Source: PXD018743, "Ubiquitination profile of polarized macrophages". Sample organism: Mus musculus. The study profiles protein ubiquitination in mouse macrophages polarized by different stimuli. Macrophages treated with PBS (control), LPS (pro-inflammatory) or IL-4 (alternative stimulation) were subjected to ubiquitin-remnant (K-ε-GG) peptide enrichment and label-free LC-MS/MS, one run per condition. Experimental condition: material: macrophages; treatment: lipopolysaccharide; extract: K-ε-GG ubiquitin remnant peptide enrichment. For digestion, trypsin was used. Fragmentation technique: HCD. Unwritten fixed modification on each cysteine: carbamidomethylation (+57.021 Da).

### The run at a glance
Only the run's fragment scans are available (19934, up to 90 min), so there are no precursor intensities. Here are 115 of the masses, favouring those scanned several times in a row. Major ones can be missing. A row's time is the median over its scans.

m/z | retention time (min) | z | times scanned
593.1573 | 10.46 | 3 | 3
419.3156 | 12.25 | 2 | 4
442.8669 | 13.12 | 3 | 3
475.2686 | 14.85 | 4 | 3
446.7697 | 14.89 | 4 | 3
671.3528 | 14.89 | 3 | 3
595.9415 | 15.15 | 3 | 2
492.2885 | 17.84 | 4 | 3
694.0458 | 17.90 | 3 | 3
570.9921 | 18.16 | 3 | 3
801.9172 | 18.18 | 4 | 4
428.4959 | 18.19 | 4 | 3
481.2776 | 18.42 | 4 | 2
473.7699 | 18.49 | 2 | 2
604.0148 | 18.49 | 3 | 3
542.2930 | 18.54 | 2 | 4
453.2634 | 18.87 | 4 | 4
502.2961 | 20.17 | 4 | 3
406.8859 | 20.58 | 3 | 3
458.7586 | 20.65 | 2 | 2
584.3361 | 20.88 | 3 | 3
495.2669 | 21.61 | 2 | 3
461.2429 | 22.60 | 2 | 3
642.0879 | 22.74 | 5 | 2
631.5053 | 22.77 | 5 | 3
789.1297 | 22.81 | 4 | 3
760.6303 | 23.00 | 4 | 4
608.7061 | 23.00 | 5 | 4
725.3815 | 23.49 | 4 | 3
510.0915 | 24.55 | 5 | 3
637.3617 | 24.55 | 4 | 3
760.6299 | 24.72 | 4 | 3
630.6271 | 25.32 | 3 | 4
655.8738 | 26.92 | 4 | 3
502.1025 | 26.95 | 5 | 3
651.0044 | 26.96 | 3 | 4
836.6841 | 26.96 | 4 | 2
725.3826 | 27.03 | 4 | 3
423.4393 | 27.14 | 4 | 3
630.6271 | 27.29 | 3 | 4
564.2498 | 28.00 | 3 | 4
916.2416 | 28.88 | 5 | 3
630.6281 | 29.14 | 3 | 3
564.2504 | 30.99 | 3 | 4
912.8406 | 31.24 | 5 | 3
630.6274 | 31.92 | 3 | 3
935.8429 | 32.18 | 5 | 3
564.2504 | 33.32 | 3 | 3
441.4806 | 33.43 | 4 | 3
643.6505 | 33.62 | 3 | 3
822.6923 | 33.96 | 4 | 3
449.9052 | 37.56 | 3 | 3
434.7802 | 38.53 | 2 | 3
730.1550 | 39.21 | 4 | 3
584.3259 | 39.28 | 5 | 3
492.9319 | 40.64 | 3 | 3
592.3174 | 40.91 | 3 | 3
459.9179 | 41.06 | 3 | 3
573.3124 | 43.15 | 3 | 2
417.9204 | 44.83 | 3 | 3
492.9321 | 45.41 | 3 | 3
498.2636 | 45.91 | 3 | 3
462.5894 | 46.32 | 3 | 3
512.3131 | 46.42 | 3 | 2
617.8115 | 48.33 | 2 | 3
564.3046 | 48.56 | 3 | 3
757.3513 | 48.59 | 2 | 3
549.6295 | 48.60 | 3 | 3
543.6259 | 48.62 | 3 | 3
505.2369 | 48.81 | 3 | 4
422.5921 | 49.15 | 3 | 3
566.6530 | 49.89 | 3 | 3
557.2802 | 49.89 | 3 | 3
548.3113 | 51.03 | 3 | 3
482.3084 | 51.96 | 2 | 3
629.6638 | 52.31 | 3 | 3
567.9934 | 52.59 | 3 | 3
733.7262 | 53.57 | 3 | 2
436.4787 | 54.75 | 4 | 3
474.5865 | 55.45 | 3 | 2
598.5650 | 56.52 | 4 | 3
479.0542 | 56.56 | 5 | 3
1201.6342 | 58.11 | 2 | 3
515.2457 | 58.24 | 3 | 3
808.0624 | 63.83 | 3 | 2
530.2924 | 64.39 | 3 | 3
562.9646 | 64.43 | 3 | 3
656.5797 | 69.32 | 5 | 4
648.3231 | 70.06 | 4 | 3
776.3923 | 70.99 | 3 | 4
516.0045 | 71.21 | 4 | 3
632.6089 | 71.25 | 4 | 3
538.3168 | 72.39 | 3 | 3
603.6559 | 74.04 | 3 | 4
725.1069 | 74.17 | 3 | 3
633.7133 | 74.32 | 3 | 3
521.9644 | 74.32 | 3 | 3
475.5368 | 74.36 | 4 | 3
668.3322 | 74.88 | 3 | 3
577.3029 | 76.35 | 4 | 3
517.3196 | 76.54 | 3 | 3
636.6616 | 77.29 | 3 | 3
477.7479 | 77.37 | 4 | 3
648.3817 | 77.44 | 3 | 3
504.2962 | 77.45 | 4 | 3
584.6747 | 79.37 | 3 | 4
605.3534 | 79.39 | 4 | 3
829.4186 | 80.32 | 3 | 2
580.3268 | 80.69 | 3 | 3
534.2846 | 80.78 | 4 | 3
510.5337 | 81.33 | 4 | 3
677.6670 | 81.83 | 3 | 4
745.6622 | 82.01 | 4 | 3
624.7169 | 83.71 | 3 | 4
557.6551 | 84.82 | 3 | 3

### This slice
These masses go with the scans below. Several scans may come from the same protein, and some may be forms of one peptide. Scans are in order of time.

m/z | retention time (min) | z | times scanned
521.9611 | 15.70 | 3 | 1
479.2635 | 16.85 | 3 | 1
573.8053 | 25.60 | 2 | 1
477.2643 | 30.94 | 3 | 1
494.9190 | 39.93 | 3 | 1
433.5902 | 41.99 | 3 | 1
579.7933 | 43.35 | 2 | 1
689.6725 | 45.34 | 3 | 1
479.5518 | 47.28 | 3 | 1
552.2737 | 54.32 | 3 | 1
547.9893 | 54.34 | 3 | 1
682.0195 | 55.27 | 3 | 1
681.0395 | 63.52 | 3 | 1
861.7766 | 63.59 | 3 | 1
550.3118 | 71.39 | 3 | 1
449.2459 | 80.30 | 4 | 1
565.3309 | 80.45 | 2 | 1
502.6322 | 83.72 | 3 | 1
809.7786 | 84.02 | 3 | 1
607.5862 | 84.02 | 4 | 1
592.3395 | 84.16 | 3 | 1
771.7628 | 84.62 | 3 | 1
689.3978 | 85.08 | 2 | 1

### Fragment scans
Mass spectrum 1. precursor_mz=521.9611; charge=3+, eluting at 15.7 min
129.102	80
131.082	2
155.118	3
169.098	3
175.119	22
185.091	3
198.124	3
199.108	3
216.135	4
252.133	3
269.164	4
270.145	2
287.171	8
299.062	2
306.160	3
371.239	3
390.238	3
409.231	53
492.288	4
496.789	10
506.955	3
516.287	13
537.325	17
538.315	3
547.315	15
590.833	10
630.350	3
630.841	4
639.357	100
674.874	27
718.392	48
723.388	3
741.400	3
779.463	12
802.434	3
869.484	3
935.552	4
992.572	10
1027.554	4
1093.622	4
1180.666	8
Matches:
- KSAPSTGGVK(+114.04)KPHR | 99%
From: Histone H3.3 (H3-3a, P84244) (or a close relative)
Peak labels: 169.098 (internal AP), 175.119 (y1), 185.091 (internal PS), 198.124 (b2-H2O), 199.108 (b2-NH3), 216.135 (b2), 269.164 (y4²⁺), 270.145 (b3-NH3), 287.171 (b3), 306.160 (b7-H2O²⁺), 371.239 (internal K(+114.04)K), 390.238 (y5²⁺), 409.231 (y3), 496.789 (y8²⁺), 516.287 (precursor-NH3³⁺), 537.325 (y4), 538.315 (y9-H2O²⁺), 547.315 (y9²⁺), 590.833 (y10²⁺), 630.350 (y11-H2O²⁺), 630.841 (y11-NH3²⁺), 639.357 (y11²⁺), 674.874 (y12²⁺), 718.392 (y13²⁺), 779.463 (y5), 935.552 (y7), 992.572 (y8), 1027.554 (b10), 1093.622 (y9), 1180.666 (y10)

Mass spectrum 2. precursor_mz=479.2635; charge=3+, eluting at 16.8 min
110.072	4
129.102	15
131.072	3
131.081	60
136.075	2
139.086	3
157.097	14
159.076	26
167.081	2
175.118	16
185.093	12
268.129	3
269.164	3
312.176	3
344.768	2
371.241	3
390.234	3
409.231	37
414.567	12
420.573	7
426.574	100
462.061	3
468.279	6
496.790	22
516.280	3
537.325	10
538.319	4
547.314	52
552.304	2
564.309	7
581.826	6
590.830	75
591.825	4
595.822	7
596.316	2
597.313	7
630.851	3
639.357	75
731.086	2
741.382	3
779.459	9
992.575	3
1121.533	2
Relative to scan 1, this peptide measures about 128.09 Da lighter. Recurring here: that scan's y4²⁺, y5, y5²⁺, y8, y8²⁺, y9²⁺, y10²⁺ and y11²⁺. Moved by the same mass: scan 1's b3 to 159.076 (b2 here).
Matches:
- SAPSTGGVK(+114.04)KPHR | 99%
From: Histone H3.3 (H3-3a, P84244) (or a close relative)
Peak labels: 110.072 (imm. H), 129.102 (internal GV-CO), 131.081 (a2), 157.097 (internal GV), 159.076 (b2), 167.081 (internal PS-H2O), 175.118 (y1), 185.093 (internal PS), 269.164 (y4²⁺), 312.176 (y2), 371.241 (internal K(+114.04)K), 390.234 (y5²⁺), 409.231 (y3), 426.574 (y11³⁺), 468.279 (y7²⁺), 496.790 (y8²⁺), 537.325 (y4), 547.314 (y9²⁺), 581.826 (y10-H2O²⁺), 590.830 (y10²⁺), 639.357 (y11²⁺), 779.459 (y5), 992.575 (y8)

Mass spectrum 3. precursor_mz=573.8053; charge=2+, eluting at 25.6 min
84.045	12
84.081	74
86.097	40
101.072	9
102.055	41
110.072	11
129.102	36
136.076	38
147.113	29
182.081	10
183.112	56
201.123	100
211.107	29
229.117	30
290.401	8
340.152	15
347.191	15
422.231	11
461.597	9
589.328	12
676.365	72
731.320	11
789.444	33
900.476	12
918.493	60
Matches:
- EVELSK(+114.04)AEK | 99%
From: BTB/POZ domain-containing protein KCTD21 (Kctd21, Q3URF8)
Peak labels: 84.045 (imm. E-H2O), 84.081 (imm. K-NH3), 86.097 (imm. L/I), 102.055 (a1), 129.102 (y1-H2O), 147.113 (y1), 201.123 (a2), 211.107 (b2-H2O), 229.117 (b2), 340.152 (b3-H2O), 347.191 (y3), 589.328 (y4), 676.365 (y5), 789.444 (y6), 900.476 (y7-H2O), 918.493 (y7)

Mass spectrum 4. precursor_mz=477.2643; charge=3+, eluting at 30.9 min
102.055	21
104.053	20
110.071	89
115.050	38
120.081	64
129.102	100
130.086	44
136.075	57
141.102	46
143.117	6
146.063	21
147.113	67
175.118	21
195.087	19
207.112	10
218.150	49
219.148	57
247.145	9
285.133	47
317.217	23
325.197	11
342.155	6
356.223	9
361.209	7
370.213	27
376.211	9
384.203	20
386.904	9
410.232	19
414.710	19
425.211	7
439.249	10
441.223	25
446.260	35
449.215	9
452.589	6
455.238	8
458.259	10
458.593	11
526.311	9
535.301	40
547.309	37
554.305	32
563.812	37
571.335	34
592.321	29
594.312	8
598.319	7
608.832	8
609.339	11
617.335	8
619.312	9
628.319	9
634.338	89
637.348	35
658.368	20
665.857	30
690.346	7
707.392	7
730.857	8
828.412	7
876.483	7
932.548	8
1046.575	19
Matches:
- VFHGLK(+114.04)STEVAK | 99%
From: Plastin-2 (Lcp1, Q61233)
Peak labels: 102.055 (imm. E), 110.071 (imm. H), 120.081 (imm. F), 129.102 (y1-H2O), 130.086 (y1-NH3), 147.113 (y1), 195.087 (internal HG), 218.150 (y2), 219.148 (a2), 247.145 (b2), 285.133 (internal FH), 317.217 (y3), 342.155 (internal FHG), 384.203 (b3), 441.223 (b4), 446.260 (y4), 455.238 (internal FHGL), 526.311 (a5), 547.309 (y5), 554.305 (b5), 592.321 (y10²⁺), 634.338 (y6), 665.857 (y11²⁺), 876.483 (y7), 1046.575 (y9)

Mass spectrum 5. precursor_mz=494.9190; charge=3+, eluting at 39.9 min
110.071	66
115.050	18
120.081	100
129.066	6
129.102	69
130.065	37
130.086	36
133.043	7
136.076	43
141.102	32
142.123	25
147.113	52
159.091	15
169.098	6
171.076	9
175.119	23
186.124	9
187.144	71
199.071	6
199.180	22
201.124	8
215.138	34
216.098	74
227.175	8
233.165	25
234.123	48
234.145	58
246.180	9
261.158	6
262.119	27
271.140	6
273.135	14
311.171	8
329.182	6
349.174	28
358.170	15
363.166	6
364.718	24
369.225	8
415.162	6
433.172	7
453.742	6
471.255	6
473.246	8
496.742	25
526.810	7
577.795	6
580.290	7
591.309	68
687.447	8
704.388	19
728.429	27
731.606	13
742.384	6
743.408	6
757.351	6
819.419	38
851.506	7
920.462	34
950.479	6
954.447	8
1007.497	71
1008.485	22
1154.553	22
Matches:
- ITNFSTDIK(+114.04)DSK | 99%
From: Plastin-2 (Lcp1, Q61233)
Peak labels: 120.081 (imm. F), 129.102 (y1-H2O), 130.086 (y1-NH3), 147.113 (y1), 187.144 (a2), 215.138 (b2), 216.098 (internal TN), 234.123 (internal NF-CO), 234.145 (y2), 262.119 (internal NF), 311.171 (b3-H2O), 329.182 (b3), 349.174 (y3), 358.170 (internal K(+114.04)D), 363.166 (internal TNF), 471.255 (internal DIK(+114.04)), 577.795 (y9²⁺), 591.309 (y4), 704.388 (y5), 819.419 (y6), 920.462 (y7), 1007.497 (y8), 1154.553 (y9)

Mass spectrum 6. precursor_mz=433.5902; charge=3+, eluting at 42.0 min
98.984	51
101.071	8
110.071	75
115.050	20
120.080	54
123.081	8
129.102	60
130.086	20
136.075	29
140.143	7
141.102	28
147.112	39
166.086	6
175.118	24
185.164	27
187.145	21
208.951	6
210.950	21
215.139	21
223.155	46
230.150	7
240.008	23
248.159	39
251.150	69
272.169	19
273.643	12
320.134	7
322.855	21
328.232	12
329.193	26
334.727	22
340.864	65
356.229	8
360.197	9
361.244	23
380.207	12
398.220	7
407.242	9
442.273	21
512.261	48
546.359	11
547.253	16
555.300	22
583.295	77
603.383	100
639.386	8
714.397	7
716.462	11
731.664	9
Matches:
- HIFNAIK(+114.04)ITK | 99%
From: Rab5 GDP/GTP exchange factor (Rabgef1, Q9JM13)
Peak labels: 110.071 (imm. H), 120.080 (imm. F), 129.102 (y1-H2O), 130.086 (y1-NH3), 147.112 (y1), 187.145 (internal IT-CO), 215.139 (internal IT), 223.155 (a2), 230.150 (y2-H2O), 248.159 (y2), 251.150 (b2), 328.232 (internal IK(+114.04)-CO), 356.229 (internal IK(+114.04)), 361.244 (y3), 380.207 (b3-H2O), 398.220 (b3), 442.273 (y7-H2O²⁺), 512.261 (b4), 555.300 (a5), 583.295 (b5), 603.383 (y4), 716.462 (y5)

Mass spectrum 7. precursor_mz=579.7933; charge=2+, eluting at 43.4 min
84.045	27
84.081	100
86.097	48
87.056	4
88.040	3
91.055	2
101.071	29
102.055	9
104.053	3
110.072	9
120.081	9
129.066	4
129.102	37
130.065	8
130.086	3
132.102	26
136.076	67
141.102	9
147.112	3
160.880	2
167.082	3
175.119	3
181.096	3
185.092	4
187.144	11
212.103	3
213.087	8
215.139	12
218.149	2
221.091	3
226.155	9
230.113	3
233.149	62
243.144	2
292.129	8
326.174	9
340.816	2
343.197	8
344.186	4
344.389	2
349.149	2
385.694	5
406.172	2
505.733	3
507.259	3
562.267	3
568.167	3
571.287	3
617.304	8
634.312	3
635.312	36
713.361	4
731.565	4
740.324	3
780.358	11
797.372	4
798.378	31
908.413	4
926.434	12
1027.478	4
Matches:
- K(+114.04)TYAGYQTL | 99%
From: Isoform LAMP-2C of Lysosome-associated membrane glycoprotein 2 (Lamp2, P17047-3) (or a close relative)
Peak labels: 84.045 (imm. Q-NH3), 86.097 (imm. L/I), 101.071 (imm. Q), 129.066 (internal AG), 132.102 (y1), 136.076 (imm. Y), 212.103 (internal QT-H2O), 215.139 (y2-H2O), 221.091 (internal GY), 230.113 (internal QT), 233.149 (y2), 292.129 (internal YQ), 343.197 (y3-H2O), 349.149 (internal GYQ), 505.733 (b8-NH3²⁺), 507.259 (b3), 571.287 (precursor-NH3²⁺), 617.304 (b5-H2O), 634.312 (y6-H2O), 635.312 (b5), 780.358 (b6-H2O), 797.372 (y7-H2O), 798.378 (b6), 908.413 (b7-H2O), 926.434 (b7), 1027.478 (b8)

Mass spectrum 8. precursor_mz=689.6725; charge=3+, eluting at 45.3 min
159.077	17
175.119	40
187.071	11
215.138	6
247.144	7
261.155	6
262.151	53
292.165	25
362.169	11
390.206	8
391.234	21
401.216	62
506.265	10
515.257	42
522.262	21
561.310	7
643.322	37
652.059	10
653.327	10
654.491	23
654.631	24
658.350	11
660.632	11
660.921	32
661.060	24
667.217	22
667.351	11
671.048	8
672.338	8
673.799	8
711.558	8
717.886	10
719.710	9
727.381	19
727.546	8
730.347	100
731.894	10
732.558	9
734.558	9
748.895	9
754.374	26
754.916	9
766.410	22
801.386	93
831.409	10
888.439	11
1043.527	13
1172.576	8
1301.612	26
Matches:
- YKVDFIEEK(+114.04)ASQNPER | 90%
From: Large ribosomal subunit protein mL39 (Mrpl39, Q9JKF7)
Peak labels: 159.077 (internal AS), 175.119 (y1), 292.165 (b2), 362.169 (internal VDF), 390.206 (internal FIE), 391.234 (b3), 401.216 (y3), 506.265 (b4), 515.257 (y4), 522.262 (y8²⁺), 643.322 (y5), 653.327 (b5), 730.347 (y6), 766.410 (b6), 801.386 (y7), 888.439 (y14²⁺), 1043.527 (y8), 1172.576 (y9), 1301.612 (y10)

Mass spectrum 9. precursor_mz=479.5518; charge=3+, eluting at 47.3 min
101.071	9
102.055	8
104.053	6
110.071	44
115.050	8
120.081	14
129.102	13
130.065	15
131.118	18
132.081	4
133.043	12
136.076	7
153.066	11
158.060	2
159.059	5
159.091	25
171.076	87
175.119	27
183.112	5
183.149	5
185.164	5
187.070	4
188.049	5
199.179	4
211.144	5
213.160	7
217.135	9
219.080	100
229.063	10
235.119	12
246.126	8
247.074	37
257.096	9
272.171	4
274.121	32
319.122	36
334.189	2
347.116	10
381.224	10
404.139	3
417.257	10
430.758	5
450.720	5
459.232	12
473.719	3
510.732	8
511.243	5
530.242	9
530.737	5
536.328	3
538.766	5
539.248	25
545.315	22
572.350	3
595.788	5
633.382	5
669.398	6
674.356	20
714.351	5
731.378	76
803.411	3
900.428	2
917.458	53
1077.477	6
Matches:
- DMICWGEQK(+114.04)R | 99%
From: Phosphomevalonate kinase (Pmvk, Q9D1G2)
Peak labels: 101.071 (imm. Q), 102.055 (imm. E), 104.053 (imm. M), 133.043 (imm. C(cam)), 159.091 (imm. W), 175.119 (y1), 187.070 (internal GE), 219.080 (a2), 229.063 (b2-H2O), 246.126 (internal IC-CO), 247.074 (b2), 274.121 (internal IC), 319.122 (internal CW-CO), 347.116 (internal CW), 404.139 (internal CWG), 417.257 (y2), 450.720 (y6-NH3²⁺), 459.232 (y6²⁺), 530.242 (y7-H2O²⁺), 530.737 (y7-NH3²⁺), 539.248 (y7²⁺), 545.315 (y3), 595.788 (y8²⁺), 674.356 (y4), 714.351 (y5-NH3), 731.378 (y5), 900.428 (y6-NH3), 917.458 (y6)

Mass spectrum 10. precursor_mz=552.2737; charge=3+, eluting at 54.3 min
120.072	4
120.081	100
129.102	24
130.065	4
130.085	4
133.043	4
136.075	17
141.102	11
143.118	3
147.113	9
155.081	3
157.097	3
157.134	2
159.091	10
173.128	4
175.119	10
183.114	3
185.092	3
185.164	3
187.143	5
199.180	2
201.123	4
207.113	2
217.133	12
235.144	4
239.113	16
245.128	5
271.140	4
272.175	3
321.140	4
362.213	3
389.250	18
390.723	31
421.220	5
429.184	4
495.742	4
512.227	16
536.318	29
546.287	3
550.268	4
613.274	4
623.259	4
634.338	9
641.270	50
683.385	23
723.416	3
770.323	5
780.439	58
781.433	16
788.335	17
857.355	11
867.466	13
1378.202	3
Matches:
- HTICEFSPFFK(+114.04)K | 99%
From: Kinesin-like protein KIF16B (Kif16b, B1AVY7)
Peak labels: 120.081 (imm. F), 129.102 (y1-H2O), 130.085 (y1-NH3), 133.043 (imm. C(cam)), 147.113 (y1), 157.097 (internal SP-CO), 185.092 (internal SP), 217.133 (internal PF-CO), 239.113 (b2), 245.128 (internal PF), 321.140 (b5²⁺), 389.250 (y2), 390.723 (y5²⁺), 429.184 (b7-H2O²⁺), 512.227 (b4), 536.318 (y3), 613.274 (a5), 623.259 (b5-H2O), 634.338 (internal PFFK(+114.04)), 641.270 (b5), 683.385 (y4), 770.323 (b6-H2O), 780.439 (y5), 788.335 (b6), 857.355 (b7-H2O), 867.466 (y6)

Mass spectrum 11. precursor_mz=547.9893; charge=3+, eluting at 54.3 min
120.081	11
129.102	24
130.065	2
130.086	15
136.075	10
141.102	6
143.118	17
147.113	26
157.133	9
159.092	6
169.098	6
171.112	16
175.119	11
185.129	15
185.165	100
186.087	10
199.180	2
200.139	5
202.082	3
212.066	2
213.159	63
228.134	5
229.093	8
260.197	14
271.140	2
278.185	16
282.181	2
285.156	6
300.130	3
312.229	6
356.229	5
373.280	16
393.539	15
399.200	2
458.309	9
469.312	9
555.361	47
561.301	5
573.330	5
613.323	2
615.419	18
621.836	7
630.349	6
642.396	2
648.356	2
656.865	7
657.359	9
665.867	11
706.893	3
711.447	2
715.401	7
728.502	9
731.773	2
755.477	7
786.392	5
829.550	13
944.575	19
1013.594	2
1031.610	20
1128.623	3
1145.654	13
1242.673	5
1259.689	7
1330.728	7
Matches:
- VLVANNSDTLK(+114.04)LLK | 99%
From: F-box/LRR-repeat protein 3 (Fbxl3, Q8C4V4)
Peak labels: 129.102 (y1-H2O), 130.086 (y1-NH3), 143.118 (internal VA-CO), 147.113 (y1), 171.112 (internal VA), 185.165 (a2), 186.087 (internal AN), 202.082 (internal NS), 213.159 (b2), 229.093 (internal NN), 260.197 (y2), 285.156 (internal VAN), 300.130 (internal ANN), 312.229 (b3), 356.229 (internal LK(+114.04)), 373.280 (y3), 399.200 (internal VANN), 469.312 (internal LK(+114.04)L), 573.330 (y9²⁺), 615.419 (y4), 621.836 (y10-NH3²⁺), 630.349 (y10²⁺), 656.865 (y11-H2O²⁺), 657.359 (y11-NH3²⁺), 665.867 (y11²⁺), 706.893 (y12-NH3²⁺), 715.401 (y12²⁺), 728.502 (y5), 829.550 (y6), 944.575 (y7), 1013.594 (y8-H2O), 1031.610 (y8), 1128.623 (y9-NH3), 1145.654 (y9), 1242.673 (y10-NH3), 1259.689 (y10), 1330.728 (y11)

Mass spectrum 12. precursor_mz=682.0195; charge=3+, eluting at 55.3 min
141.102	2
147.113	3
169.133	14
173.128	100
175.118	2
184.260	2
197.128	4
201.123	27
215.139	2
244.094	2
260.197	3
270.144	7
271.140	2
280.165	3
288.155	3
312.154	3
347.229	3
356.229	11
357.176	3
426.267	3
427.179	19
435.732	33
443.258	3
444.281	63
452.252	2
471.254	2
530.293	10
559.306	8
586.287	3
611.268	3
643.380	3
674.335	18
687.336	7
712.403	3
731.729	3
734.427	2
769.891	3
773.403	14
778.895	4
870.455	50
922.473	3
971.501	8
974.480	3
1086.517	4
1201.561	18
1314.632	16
Matches:
- SLSSLK(+114.04)IDDTPVDDPSLK | 99%
From: F-box/LRR-repeat protein 3 (Fbxl3, Q8C4V4)
Peak labels: 147.113 (y1), 169.133 (internal PV-CO), 173.128 (a2), 197.128 (internal PV), 201.123 (b2), 260.197 (y2), 270.144 (b3-H2O), 288.155 (b3), 312.154 (internal PVD), 347.229 (y3), 356.229 (internal LK(+114.04)), 357.176 (b4-H2O), 426.267 (y4-H2O), 427.179 (internal PVDD), 435.732 (y8²⁺), 443.258 (internal SLK(+114.04)), 444.281 (y4), 471.254 (b8-NH3²⁺), 530.293 (internal SSLK(+114.04)), 559.306 (y5), 611.268 (internal PVDDPS), 674.335 (y6), 712.403 (b6-H2O), 769.891 (y13-H2O²⁺), 773.403 (y7), 778.895 (y13²⁺), 870.455 (y8), 922.473 (y16²⁺), 971.501 (y9), 1201.561 (y11), 1314.632 (y12)

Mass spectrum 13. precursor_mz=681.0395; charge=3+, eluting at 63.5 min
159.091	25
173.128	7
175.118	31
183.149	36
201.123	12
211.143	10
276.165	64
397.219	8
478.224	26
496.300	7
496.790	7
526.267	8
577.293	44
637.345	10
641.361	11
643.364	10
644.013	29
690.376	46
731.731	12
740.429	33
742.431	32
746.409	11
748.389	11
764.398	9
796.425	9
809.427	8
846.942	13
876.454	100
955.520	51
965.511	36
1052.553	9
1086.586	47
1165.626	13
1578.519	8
Matches:
- K(+114.04)IVEGVSQPIWLVSDTR | 99%
From: Phosphomevalonate kinase (Pmvk, Q9D1G2)
Peak labels: 159.091 (imm. W), 175.118 (y1), 183.149 (internal PI-CO), 211.143 (internal PI), 276.165 (y2), 397.219 (internal PIW), 478.224 (y4), 577.293 (y5), 641.361 (b5), 690.376 (y6), 740.429 (b6), 876.454 (y7), 955.520 (b8), 1086.586 (y9)

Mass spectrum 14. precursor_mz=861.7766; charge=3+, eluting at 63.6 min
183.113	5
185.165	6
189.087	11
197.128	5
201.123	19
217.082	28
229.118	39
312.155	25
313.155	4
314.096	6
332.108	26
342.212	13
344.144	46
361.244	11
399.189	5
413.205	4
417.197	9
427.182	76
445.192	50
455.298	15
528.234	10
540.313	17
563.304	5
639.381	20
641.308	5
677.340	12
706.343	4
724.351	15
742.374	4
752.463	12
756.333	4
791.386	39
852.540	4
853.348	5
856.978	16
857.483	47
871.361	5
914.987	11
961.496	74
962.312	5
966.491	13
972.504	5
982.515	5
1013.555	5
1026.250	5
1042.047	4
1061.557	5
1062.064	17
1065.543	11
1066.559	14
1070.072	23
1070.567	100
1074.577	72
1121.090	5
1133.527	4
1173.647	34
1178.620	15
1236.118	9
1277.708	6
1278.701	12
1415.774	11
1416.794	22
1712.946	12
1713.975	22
Matches:
- IDDTPVDDPSLK(+114.04)VLVANNSDTLK | 99%
From: F-box/LRR-repeat protein 3 (Fbxl3, Q8C4V4)
Peak labels: 189.087 (internal DT-CO), 197.128 (internal PV), 201.123 (a2), 217.082 (internal DT), 229.118 (b2), 312.155 (internal PVD), 314.096 (internal DDT-H2O), 332.108 (internal DDT), 342.212 (internal K(+114.04)V), 344.144 (b3), 361.244 (y3), 413.205 (internal DTPV), 417.197 (a4), 427.182 (b4-H2O), 445.192 (b4), 455.298 (internal LK(+114.04)V), 540.313 (internal PSLK(+114.04)), 563.304 (y5), 639.381 (internal PSLK(+114.04)V), 641.308 (b6), 677.340 (y6), 752.463 (internal PSLK(+114.04)VL), 756.333 (b7), 791.386 (y7), 853.348 (b8-H2O), 856.978 (y15²⁺), 871.361 (b8), 961.496 (y9), 1061.557 (y19-NH3²⁺), 1070.072 (y19²⁺), 1074.577 (y10), 1173.647 (y11), 1415.774 (y12), 1712.946 (y15)

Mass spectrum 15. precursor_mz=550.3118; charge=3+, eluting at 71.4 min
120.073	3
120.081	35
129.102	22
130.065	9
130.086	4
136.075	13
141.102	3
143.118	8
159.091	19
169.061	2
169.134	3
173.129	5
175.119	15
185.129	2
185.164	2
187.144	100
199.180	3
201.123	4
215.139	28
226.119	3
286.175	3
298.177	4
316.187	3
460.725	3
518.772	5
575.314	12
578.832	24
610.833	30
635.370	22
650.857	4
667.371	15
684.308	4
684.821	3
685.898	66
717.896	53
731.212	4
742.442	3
Matches:
- TLTLALVW(+31.99)QLM(+15.99)RR | 85%
- another sequence or form | 15%
From: Plastin-2 (Lcp1, Q61233) (or a close relative)
Peak labels: 159.091 (imm. W), 175.119 (y1), 185.129 (internal LA), 187.144 (a2), 215.139 (b2), 286.175 (internal TLA), 298.177 (b3-H2O), 316.187 (b3), 460.725 (y6-NH3²⁺), 518.772 (y7²⁺), 575.314 (y8²⁺), 578.832 (y9-CH4SO²⁺), 610.833 (y9²⁺), 667.371 (y10²⁺), 685.898 (y11-CH4SO²⁺), 717.896 (y11²⁺)

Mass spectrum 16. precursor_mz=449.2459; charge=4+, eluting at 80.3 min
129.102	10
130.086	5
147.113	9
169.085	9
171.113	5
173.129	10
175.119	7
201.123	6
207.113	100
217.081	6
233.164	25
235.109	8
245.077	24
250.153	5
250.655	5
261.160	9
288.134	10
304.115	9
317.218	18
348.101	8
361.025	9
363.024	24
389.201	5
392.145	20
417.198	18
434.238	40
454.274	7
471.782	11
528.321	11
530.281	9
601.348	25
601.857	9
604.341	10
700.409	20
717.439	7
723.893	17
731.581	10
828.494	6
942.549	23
Matches:
- ISFDEFIK(+114.04)VFHGLK | 99%
From: Plastin-2 (Lcp1, Q61233)
Peak labels: 129.102 (y1-H2O), 130.086 (y1-NH3), 147.113 (y1), 173.129 (a2), 201.123 (b2), 317.218 (y3), 392.145 (internal FDE), 454.274 (y4), 471.782 (y7²⁺), 528.321 (y8²⁺), 601.348 (y5), 601.857 (y9²⁺), 700.409 (y6), 723.893 (y11²⁺), 942.549 (y7)

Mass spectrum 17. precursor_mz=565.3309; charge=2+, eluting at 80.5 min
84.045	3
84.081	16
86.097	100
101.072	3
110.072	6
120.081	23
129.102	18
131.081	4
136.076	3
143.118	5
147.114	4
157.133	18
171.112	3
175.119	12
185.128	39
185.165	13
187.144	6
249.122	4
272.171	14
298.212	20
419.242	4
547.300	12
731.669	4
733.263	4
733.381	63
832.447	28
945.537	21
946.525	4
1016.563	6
Matches:
- LALVWQLMR | 99%
From: Plastin-2 (Lcp1, Q61233) (or a close relative)
Peak labels: 84.045 (imm. Q-NH3), 86.097 (imm. L/I), 101.072 (imm. Q), 157.133 (a2), 175.119 (y1), 185.128 (b2), 298.212 (b3), 419.242 (y3), 547.300 (y4), 733.381 (y5), 832.447 (y6), 945.537 (y7), 1016.563 (y8)

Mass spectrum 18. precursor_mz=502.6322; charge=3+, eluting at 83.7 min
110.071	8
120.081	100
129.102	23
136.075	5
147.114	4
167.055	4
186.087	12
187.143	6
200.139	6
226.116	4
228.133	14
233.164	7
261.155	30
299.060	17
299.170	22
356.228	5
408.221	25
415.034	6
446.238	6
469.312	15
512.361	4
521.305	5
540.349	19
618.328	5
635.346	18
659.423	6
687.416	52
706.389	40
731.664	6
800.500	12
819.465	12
Matches:
- KLNLAFIANLFNK | 99%
From: Plastin-2 (Lcp1, Q61233)
Peak labels: 120.081 (imm. F), 129.102 (y1-H2O), 147.114 (y1), 186.087 (internal AN), 200.139 (internal LN-CO), 228.133 (internal LN), 261.155 (y2), 299.170 (internal NLA), 356.228 (b3), 408.221 (y3), 446.238 (internal NLAF), 469.312 (b4), 521.305 (y4), 540.349 (b5), 618.328 (y5-NH3), 635.346 (y5), 659.423 (a6), 687.416 (b6), 706.389 (y6), 800.500 (b7), 819.465 (y7)

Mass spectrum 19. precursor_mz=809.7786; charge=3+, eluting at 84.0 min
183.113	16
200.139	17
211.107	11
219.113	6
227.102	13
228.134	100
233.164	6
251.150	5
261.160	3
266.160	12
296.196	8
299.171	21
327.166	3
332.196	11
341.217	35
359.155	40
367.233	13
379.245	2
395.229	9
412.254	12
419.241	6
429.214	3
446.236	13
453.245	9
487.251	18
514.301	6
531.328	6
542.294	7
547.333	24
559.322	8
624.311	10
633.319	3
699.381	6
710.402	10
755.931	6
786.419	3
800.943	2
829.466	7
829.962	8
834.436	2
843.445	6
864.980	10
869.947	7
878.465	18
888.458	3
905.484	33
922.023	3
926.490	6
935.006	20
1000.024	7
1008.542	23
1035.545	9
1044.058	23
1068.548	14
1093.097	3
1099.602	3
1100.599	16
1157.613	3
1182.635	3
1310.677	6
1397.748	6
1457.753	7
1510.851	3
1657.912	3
Matches:
- LNLAFIANLFNKYPALHKPEN | 99%
From: Plastin-2 (Lcp1, Q61233)
Peak labels: 200.139 (a2), 211.107 (b2-NH3), 219.113 (internal AF), 227.102 (internal PE), 228.134 (b2), 233.164 (internal FI-CO), 251.150 (internal LH), 261.160 (internal FI), 266.160 (internal HK), 299.171 (internal NLA), 332.196 (internal LAF), 341.217 (b3), 359.155 (y3), 379.245 (internal LHK), 395.229 (b4-NH3), 412.254 (b4), 419.241 (internal PALH), 446.236 (internal NLAF), 453.245 (y8²⁺), 487.251 (y4), 531.328 (a5), 542.294 (b5-NH3), 547.333 (internal PALHK), 559.322 (b5), 624.311 (y5), 834.436 (y14-NH3²⁺), 869.947 (y15-NH3²⁺), 878.465 (y15²⁺), 888.458 (y8-NH3), 905.484 (y8), 926.490 (y16-NH3²⁺), 935.006 (y16²⁺), 1000.024 (y17-NH3²⁺), 1008.542 (y17²⁺), 1035.545 (y18-NH3²⁺), 1044.058 (y18²⁺), 1068.548 (y9), 1100.599 (y19²⁺), 1157.613 (y20²⁺), 1310.677 (y11), 1457.753 (y12)

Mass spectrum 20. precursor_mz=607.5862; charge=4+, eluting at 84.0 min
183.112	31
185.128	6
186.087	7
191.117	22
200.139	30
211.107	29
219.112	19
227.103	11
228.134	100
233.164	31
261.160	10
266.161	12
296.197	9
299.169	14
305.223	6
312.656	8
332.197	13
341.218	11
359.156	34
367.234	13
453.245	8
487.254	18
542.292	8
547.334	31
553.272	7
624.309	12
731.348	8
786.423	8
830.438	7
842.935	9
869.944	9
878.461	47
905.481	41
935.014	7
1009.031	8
Same neutral mass as scan 19, in a different charge state and at about the same time. Recurring here: that scan's b3, y3, y4, y5, y8, y8²⁺, y15²⁺ and y16²⁺.
Matches:
- LNLAFIANLFNKYPALHKPEN | 90%
From: Plastin-2 (Lcp1, Q61233)
Peak labels: 185.128 (internal LA), 186.087 (internal AN), 191.117 (internal AF-CO), 200.139 (a2), 211.107 (b2-NH3), 219.112 (internal AF), 227.103 (internal PE), 228.134 (b2), 233.164 (internal FI-CO), 261.160 (internal FI), 266.161 (internal HK), 299.169 (internal NLA), 312.656 (y5²⁺), 332.197 (internal LAF), 341.218 (b3), 359.156 (y3), 453.245 (y8²⁺), 487.254 (y4), 542.292 (b5-NH3), 547.334 (internal PALHK), 553.272 (internal FNKY), 624.309 (y5), 842.935 (y14²⁺), 869.944 (y15-NH3²⁺), 878.461 (y15²⁺), 905.481 (y8), 935.014 (y16²⁺)

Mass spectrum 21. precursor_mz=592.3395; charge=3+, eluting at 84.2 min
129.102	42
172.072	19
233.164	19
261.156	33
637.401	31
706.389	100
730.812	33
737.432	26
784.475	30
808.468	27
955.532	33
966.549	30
Matches:
- GNPKLNLAFIANLFNK selected as M+1 | 90%
From: Plastin-2 (Lcp1, Q61233)
Peak labels: 129.102 (y1-H2O), 172.072 (b2), 261.156 (y2), 637.401 (internal PKLNLA), 706.389 (y6), 737.432 (b7), 808.468 (b8), 955.532 (b9), 966.549 (y8)

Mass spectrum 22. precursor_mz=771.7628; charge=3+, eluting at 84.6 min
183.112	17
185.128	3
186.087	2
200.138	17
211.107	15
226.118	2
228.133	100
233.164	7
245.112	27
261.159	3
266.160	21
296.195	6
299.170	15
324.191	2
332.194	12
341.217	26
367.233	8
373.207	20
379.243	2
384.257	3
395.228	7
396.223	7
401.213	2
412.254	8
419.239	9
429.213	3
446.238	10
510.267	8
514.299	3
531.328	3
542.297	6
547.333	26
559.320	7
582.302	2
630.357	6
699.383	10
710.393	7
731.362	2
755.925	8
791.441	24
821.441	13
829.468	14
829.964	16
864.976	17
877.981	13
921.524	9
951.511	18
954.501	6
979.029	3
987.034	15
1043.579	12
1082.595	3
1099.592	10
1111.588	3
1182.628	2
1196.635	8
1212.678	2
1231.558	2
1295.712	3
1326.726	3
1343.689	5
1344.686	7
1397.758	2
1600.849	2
Relative to scan 19, this peptide measures about 114.05 Da lighter. The peaks in common include scan 19's b2, b3, b4 and b5. Shifted by that mass, divided by the ion's charge: that scan's y3 to 245.112 (y2 here), y4 to 373.207 (y3 here), y5 to 510.267 (y4 here), y8 to 791.441 (y7 here), y8²⁺ to 396.223 (y7²⁺ here).
Matches:
- LNLAFIANLFNKYPALHKPE | 99%
From: Plastin-2 (Lcp1, Q61233)
Peak labels: 185.128 (internal LA), 186.087 (internal AN), 200.138 (a2), 211.107 (b2-NH3), 228.133 (b2), 233.164 (internal FI-CO), 245.112 (y2), 261.159 (internal FI), 266.160 (internal HK), 299.170 (internal NLA), 324.191 (b3-NH3), 332.194 (internal LAF), 341.217 (b3), 373.207 (y3), 379.243 (internal LHK), 384.257 (a4), 395.228 (b4-NH3), 396.223 (y7²⁺), 412.254 (b4), 419.239 (internal PALH), 446.238 (internal NLAF), 510.267 (y4), 531.328 (a5), 542.297 (b5-NH3), 547.333 (internal PALHK), 559.320 (b5), 791.441 (y7), 821.441 (y14²⁺), 877.981 (y15²⁺), 951.511 (y16²⁺), 954.501 (y8), 987.034 (y17²⁺), 1043.579 (y18²⁺), 1082.595 (y9), 1196.635 (y10)

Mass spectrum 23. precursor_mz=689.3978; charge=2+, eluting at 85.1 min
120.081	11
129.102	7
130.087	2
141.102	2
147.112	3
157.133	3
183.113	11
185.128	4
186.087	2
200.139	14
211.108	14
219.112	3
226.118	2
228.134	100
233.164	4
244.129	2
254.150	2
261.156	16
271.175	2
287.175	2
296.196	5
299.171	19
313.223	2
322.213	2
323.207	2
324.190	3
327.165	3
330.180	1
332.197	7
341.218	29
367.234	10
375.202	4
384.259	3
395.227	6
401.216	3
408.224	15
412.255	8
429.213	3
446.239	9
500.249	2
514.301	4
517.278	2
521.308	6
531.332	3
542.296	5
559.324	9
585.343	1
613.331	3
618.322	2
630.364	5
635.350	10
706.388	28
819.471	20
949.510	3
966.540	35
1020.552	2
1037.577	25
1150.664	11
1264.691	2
Against scan 18, this peptide measures about 128.09 Da lighter. Recurring here: that scan's y1, y2, y3, y4, y5, y6 and y7. Moved by the same mass: scan 18's b3 to 228.134 (b2 here), b4 to 341.218 (b3 here), b5 to 412.255 (b4 here), b6 to 559.324 (b5 here).
Matches:
- LNLAFIANLFNK | 99%
From: Plastin-2 (Lcp1, Q61233)
Peak labels: 120.081 (imm. F), 129.102 (y1-H2O), 130.087 (y1-NH3), 147.112 (y1), 157.133 (internal LA-CO), 185.128 (internal LA), 186.087 (internal AN), 200.139 (a2), 211.108 (b2-NH3), 219.112 (internal AF), 228.134 (b2), 244.129 (y2-NH3), 261.156 (y2), 299.171 (internal NLA), 313.223 (a3), 323.207 (b3-H2O), 324.190 (b3-NH3), 332.197 (internal LAF), 341.218 (b3), 375.202 (internal NLF), 384.259 (a4), 395.227 (b4-NH3), 408.224 (y3), 412.255 (b4), 446.239 (internal NLAF), 521.308 (y4), 531.332 (a5), 542.296 (b5-NH3), 559.324 (b5), 618.322 (y5-NH3), 635.350 (y5), 706.388 (y6), 819.471 (y7), 949.510 (y8-NH3), 966.540 (y8), 1020.552 (y9-NH3), 1037.577 (y9), 1150.664 (y10)

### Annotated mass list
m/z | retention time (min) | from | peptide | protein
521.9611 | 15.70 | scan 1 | KSAPSTGGVK(+114.04)KPHR | H3-3a (or a close relative)
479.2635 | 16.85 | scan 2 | SAPSTGGVK(+114.04)KPHR | H3-3a (or a close relative)
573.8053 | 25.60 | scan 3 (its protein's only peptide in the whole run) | EVELSK(+114.04)AEK | Kctd21 (rests on one peptide)
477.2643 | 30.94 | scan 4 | VFHGLK(+114.04)STEVAK | Lcp1
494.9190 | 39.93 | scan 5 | ITNFSTDIK(+114.04)DSK | Lcp1
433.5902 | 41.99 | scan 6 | HIFNAIK(+114.04)ITK | Rabgef1
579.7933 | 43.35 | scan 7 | K(+114.04)TYAGYQTL | Lamp2 (or a close relative)
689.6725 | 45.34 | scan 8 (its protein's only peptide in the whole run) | YKVDFIEEK(+114.04)ASQNPER | Mrpl39 (rests on one peptide)
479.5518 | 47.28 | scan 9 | DMICWGEQK(+114.04)R | Pmvk
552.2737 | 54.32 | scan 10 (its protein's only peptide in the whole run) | HTICEFSPFFK(+114.04)K | Kif16b (rests on one peptide)
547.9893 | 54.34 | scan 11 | VLVANNSDTLK(+114.04)LLK | Fbxl3
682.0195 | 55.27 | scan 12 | SLSSLK(+114.04)IDDTPVDDPSLK | Fbxl3
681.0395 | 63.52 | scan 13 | K(+114.04)IVEGVSQPIWLVSDTR | Pmvk
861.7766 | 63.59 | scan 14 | IDDTPVDDPSLK(+114.04)VLVANNSDTLK | Fbxl3
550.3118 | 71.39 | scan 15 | TLTLALVW(+31.99)QLM(+15.99)RR | Lcp1 (or a close relative)
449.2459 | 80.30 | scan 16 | ISFDEFIK(+114.04)VFHGLK | Lcp1
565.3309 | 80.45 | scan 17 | LALVWQLMR | Lcp1 (or a close relative)
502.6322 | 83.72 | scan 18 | KLNLAFIANLFNK | Lcp1
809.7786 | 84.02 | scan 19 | LNLAFIANLFNKYPALHKPEN | Lcp1
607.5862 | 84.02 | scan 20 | LNLAFIANLFNKYPALHKPEN | Lcp1
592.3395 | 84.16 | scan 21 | GNPKLNLAFIANLFNK selected as M+1 | Lcp1
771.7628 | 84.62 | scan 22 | LNLAFIANLFNKYPALHKPE | Lcp1
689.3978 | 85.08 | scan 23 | LNLAFIANLFNK | Lcp1

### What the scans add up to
- Scans 1 and 2: 2 peptides of Histone H3.3 (H3-3a, P84244). These scans cover residues 28-41 of its 136 residues. Each could also come from a close relative.
- Scans 4, 5, 15, 16, 17, 18, 19, 20, 21, 22 and 23: 10 peptides of Plastin-2 (Lcp1, Q61233). These scans cover residues 69-88, 286-297, 358-382 and 489-501 of its 627 residues. 2 of the peptides could also come from a close relative.
- Scans 9 and 13: 2 peptides of Phosphomevalonate kinase (Pmvk, Q9D1G2). These scans cover residues 75-84 and 94-110 of its 192 residues.
- Scans 11, 12 and 14: 3 peptides of F-box/LRR-repeat protein 3 (Fbxl3, Q8C4V4). These scans cover residues 173-204 of its 428 residues.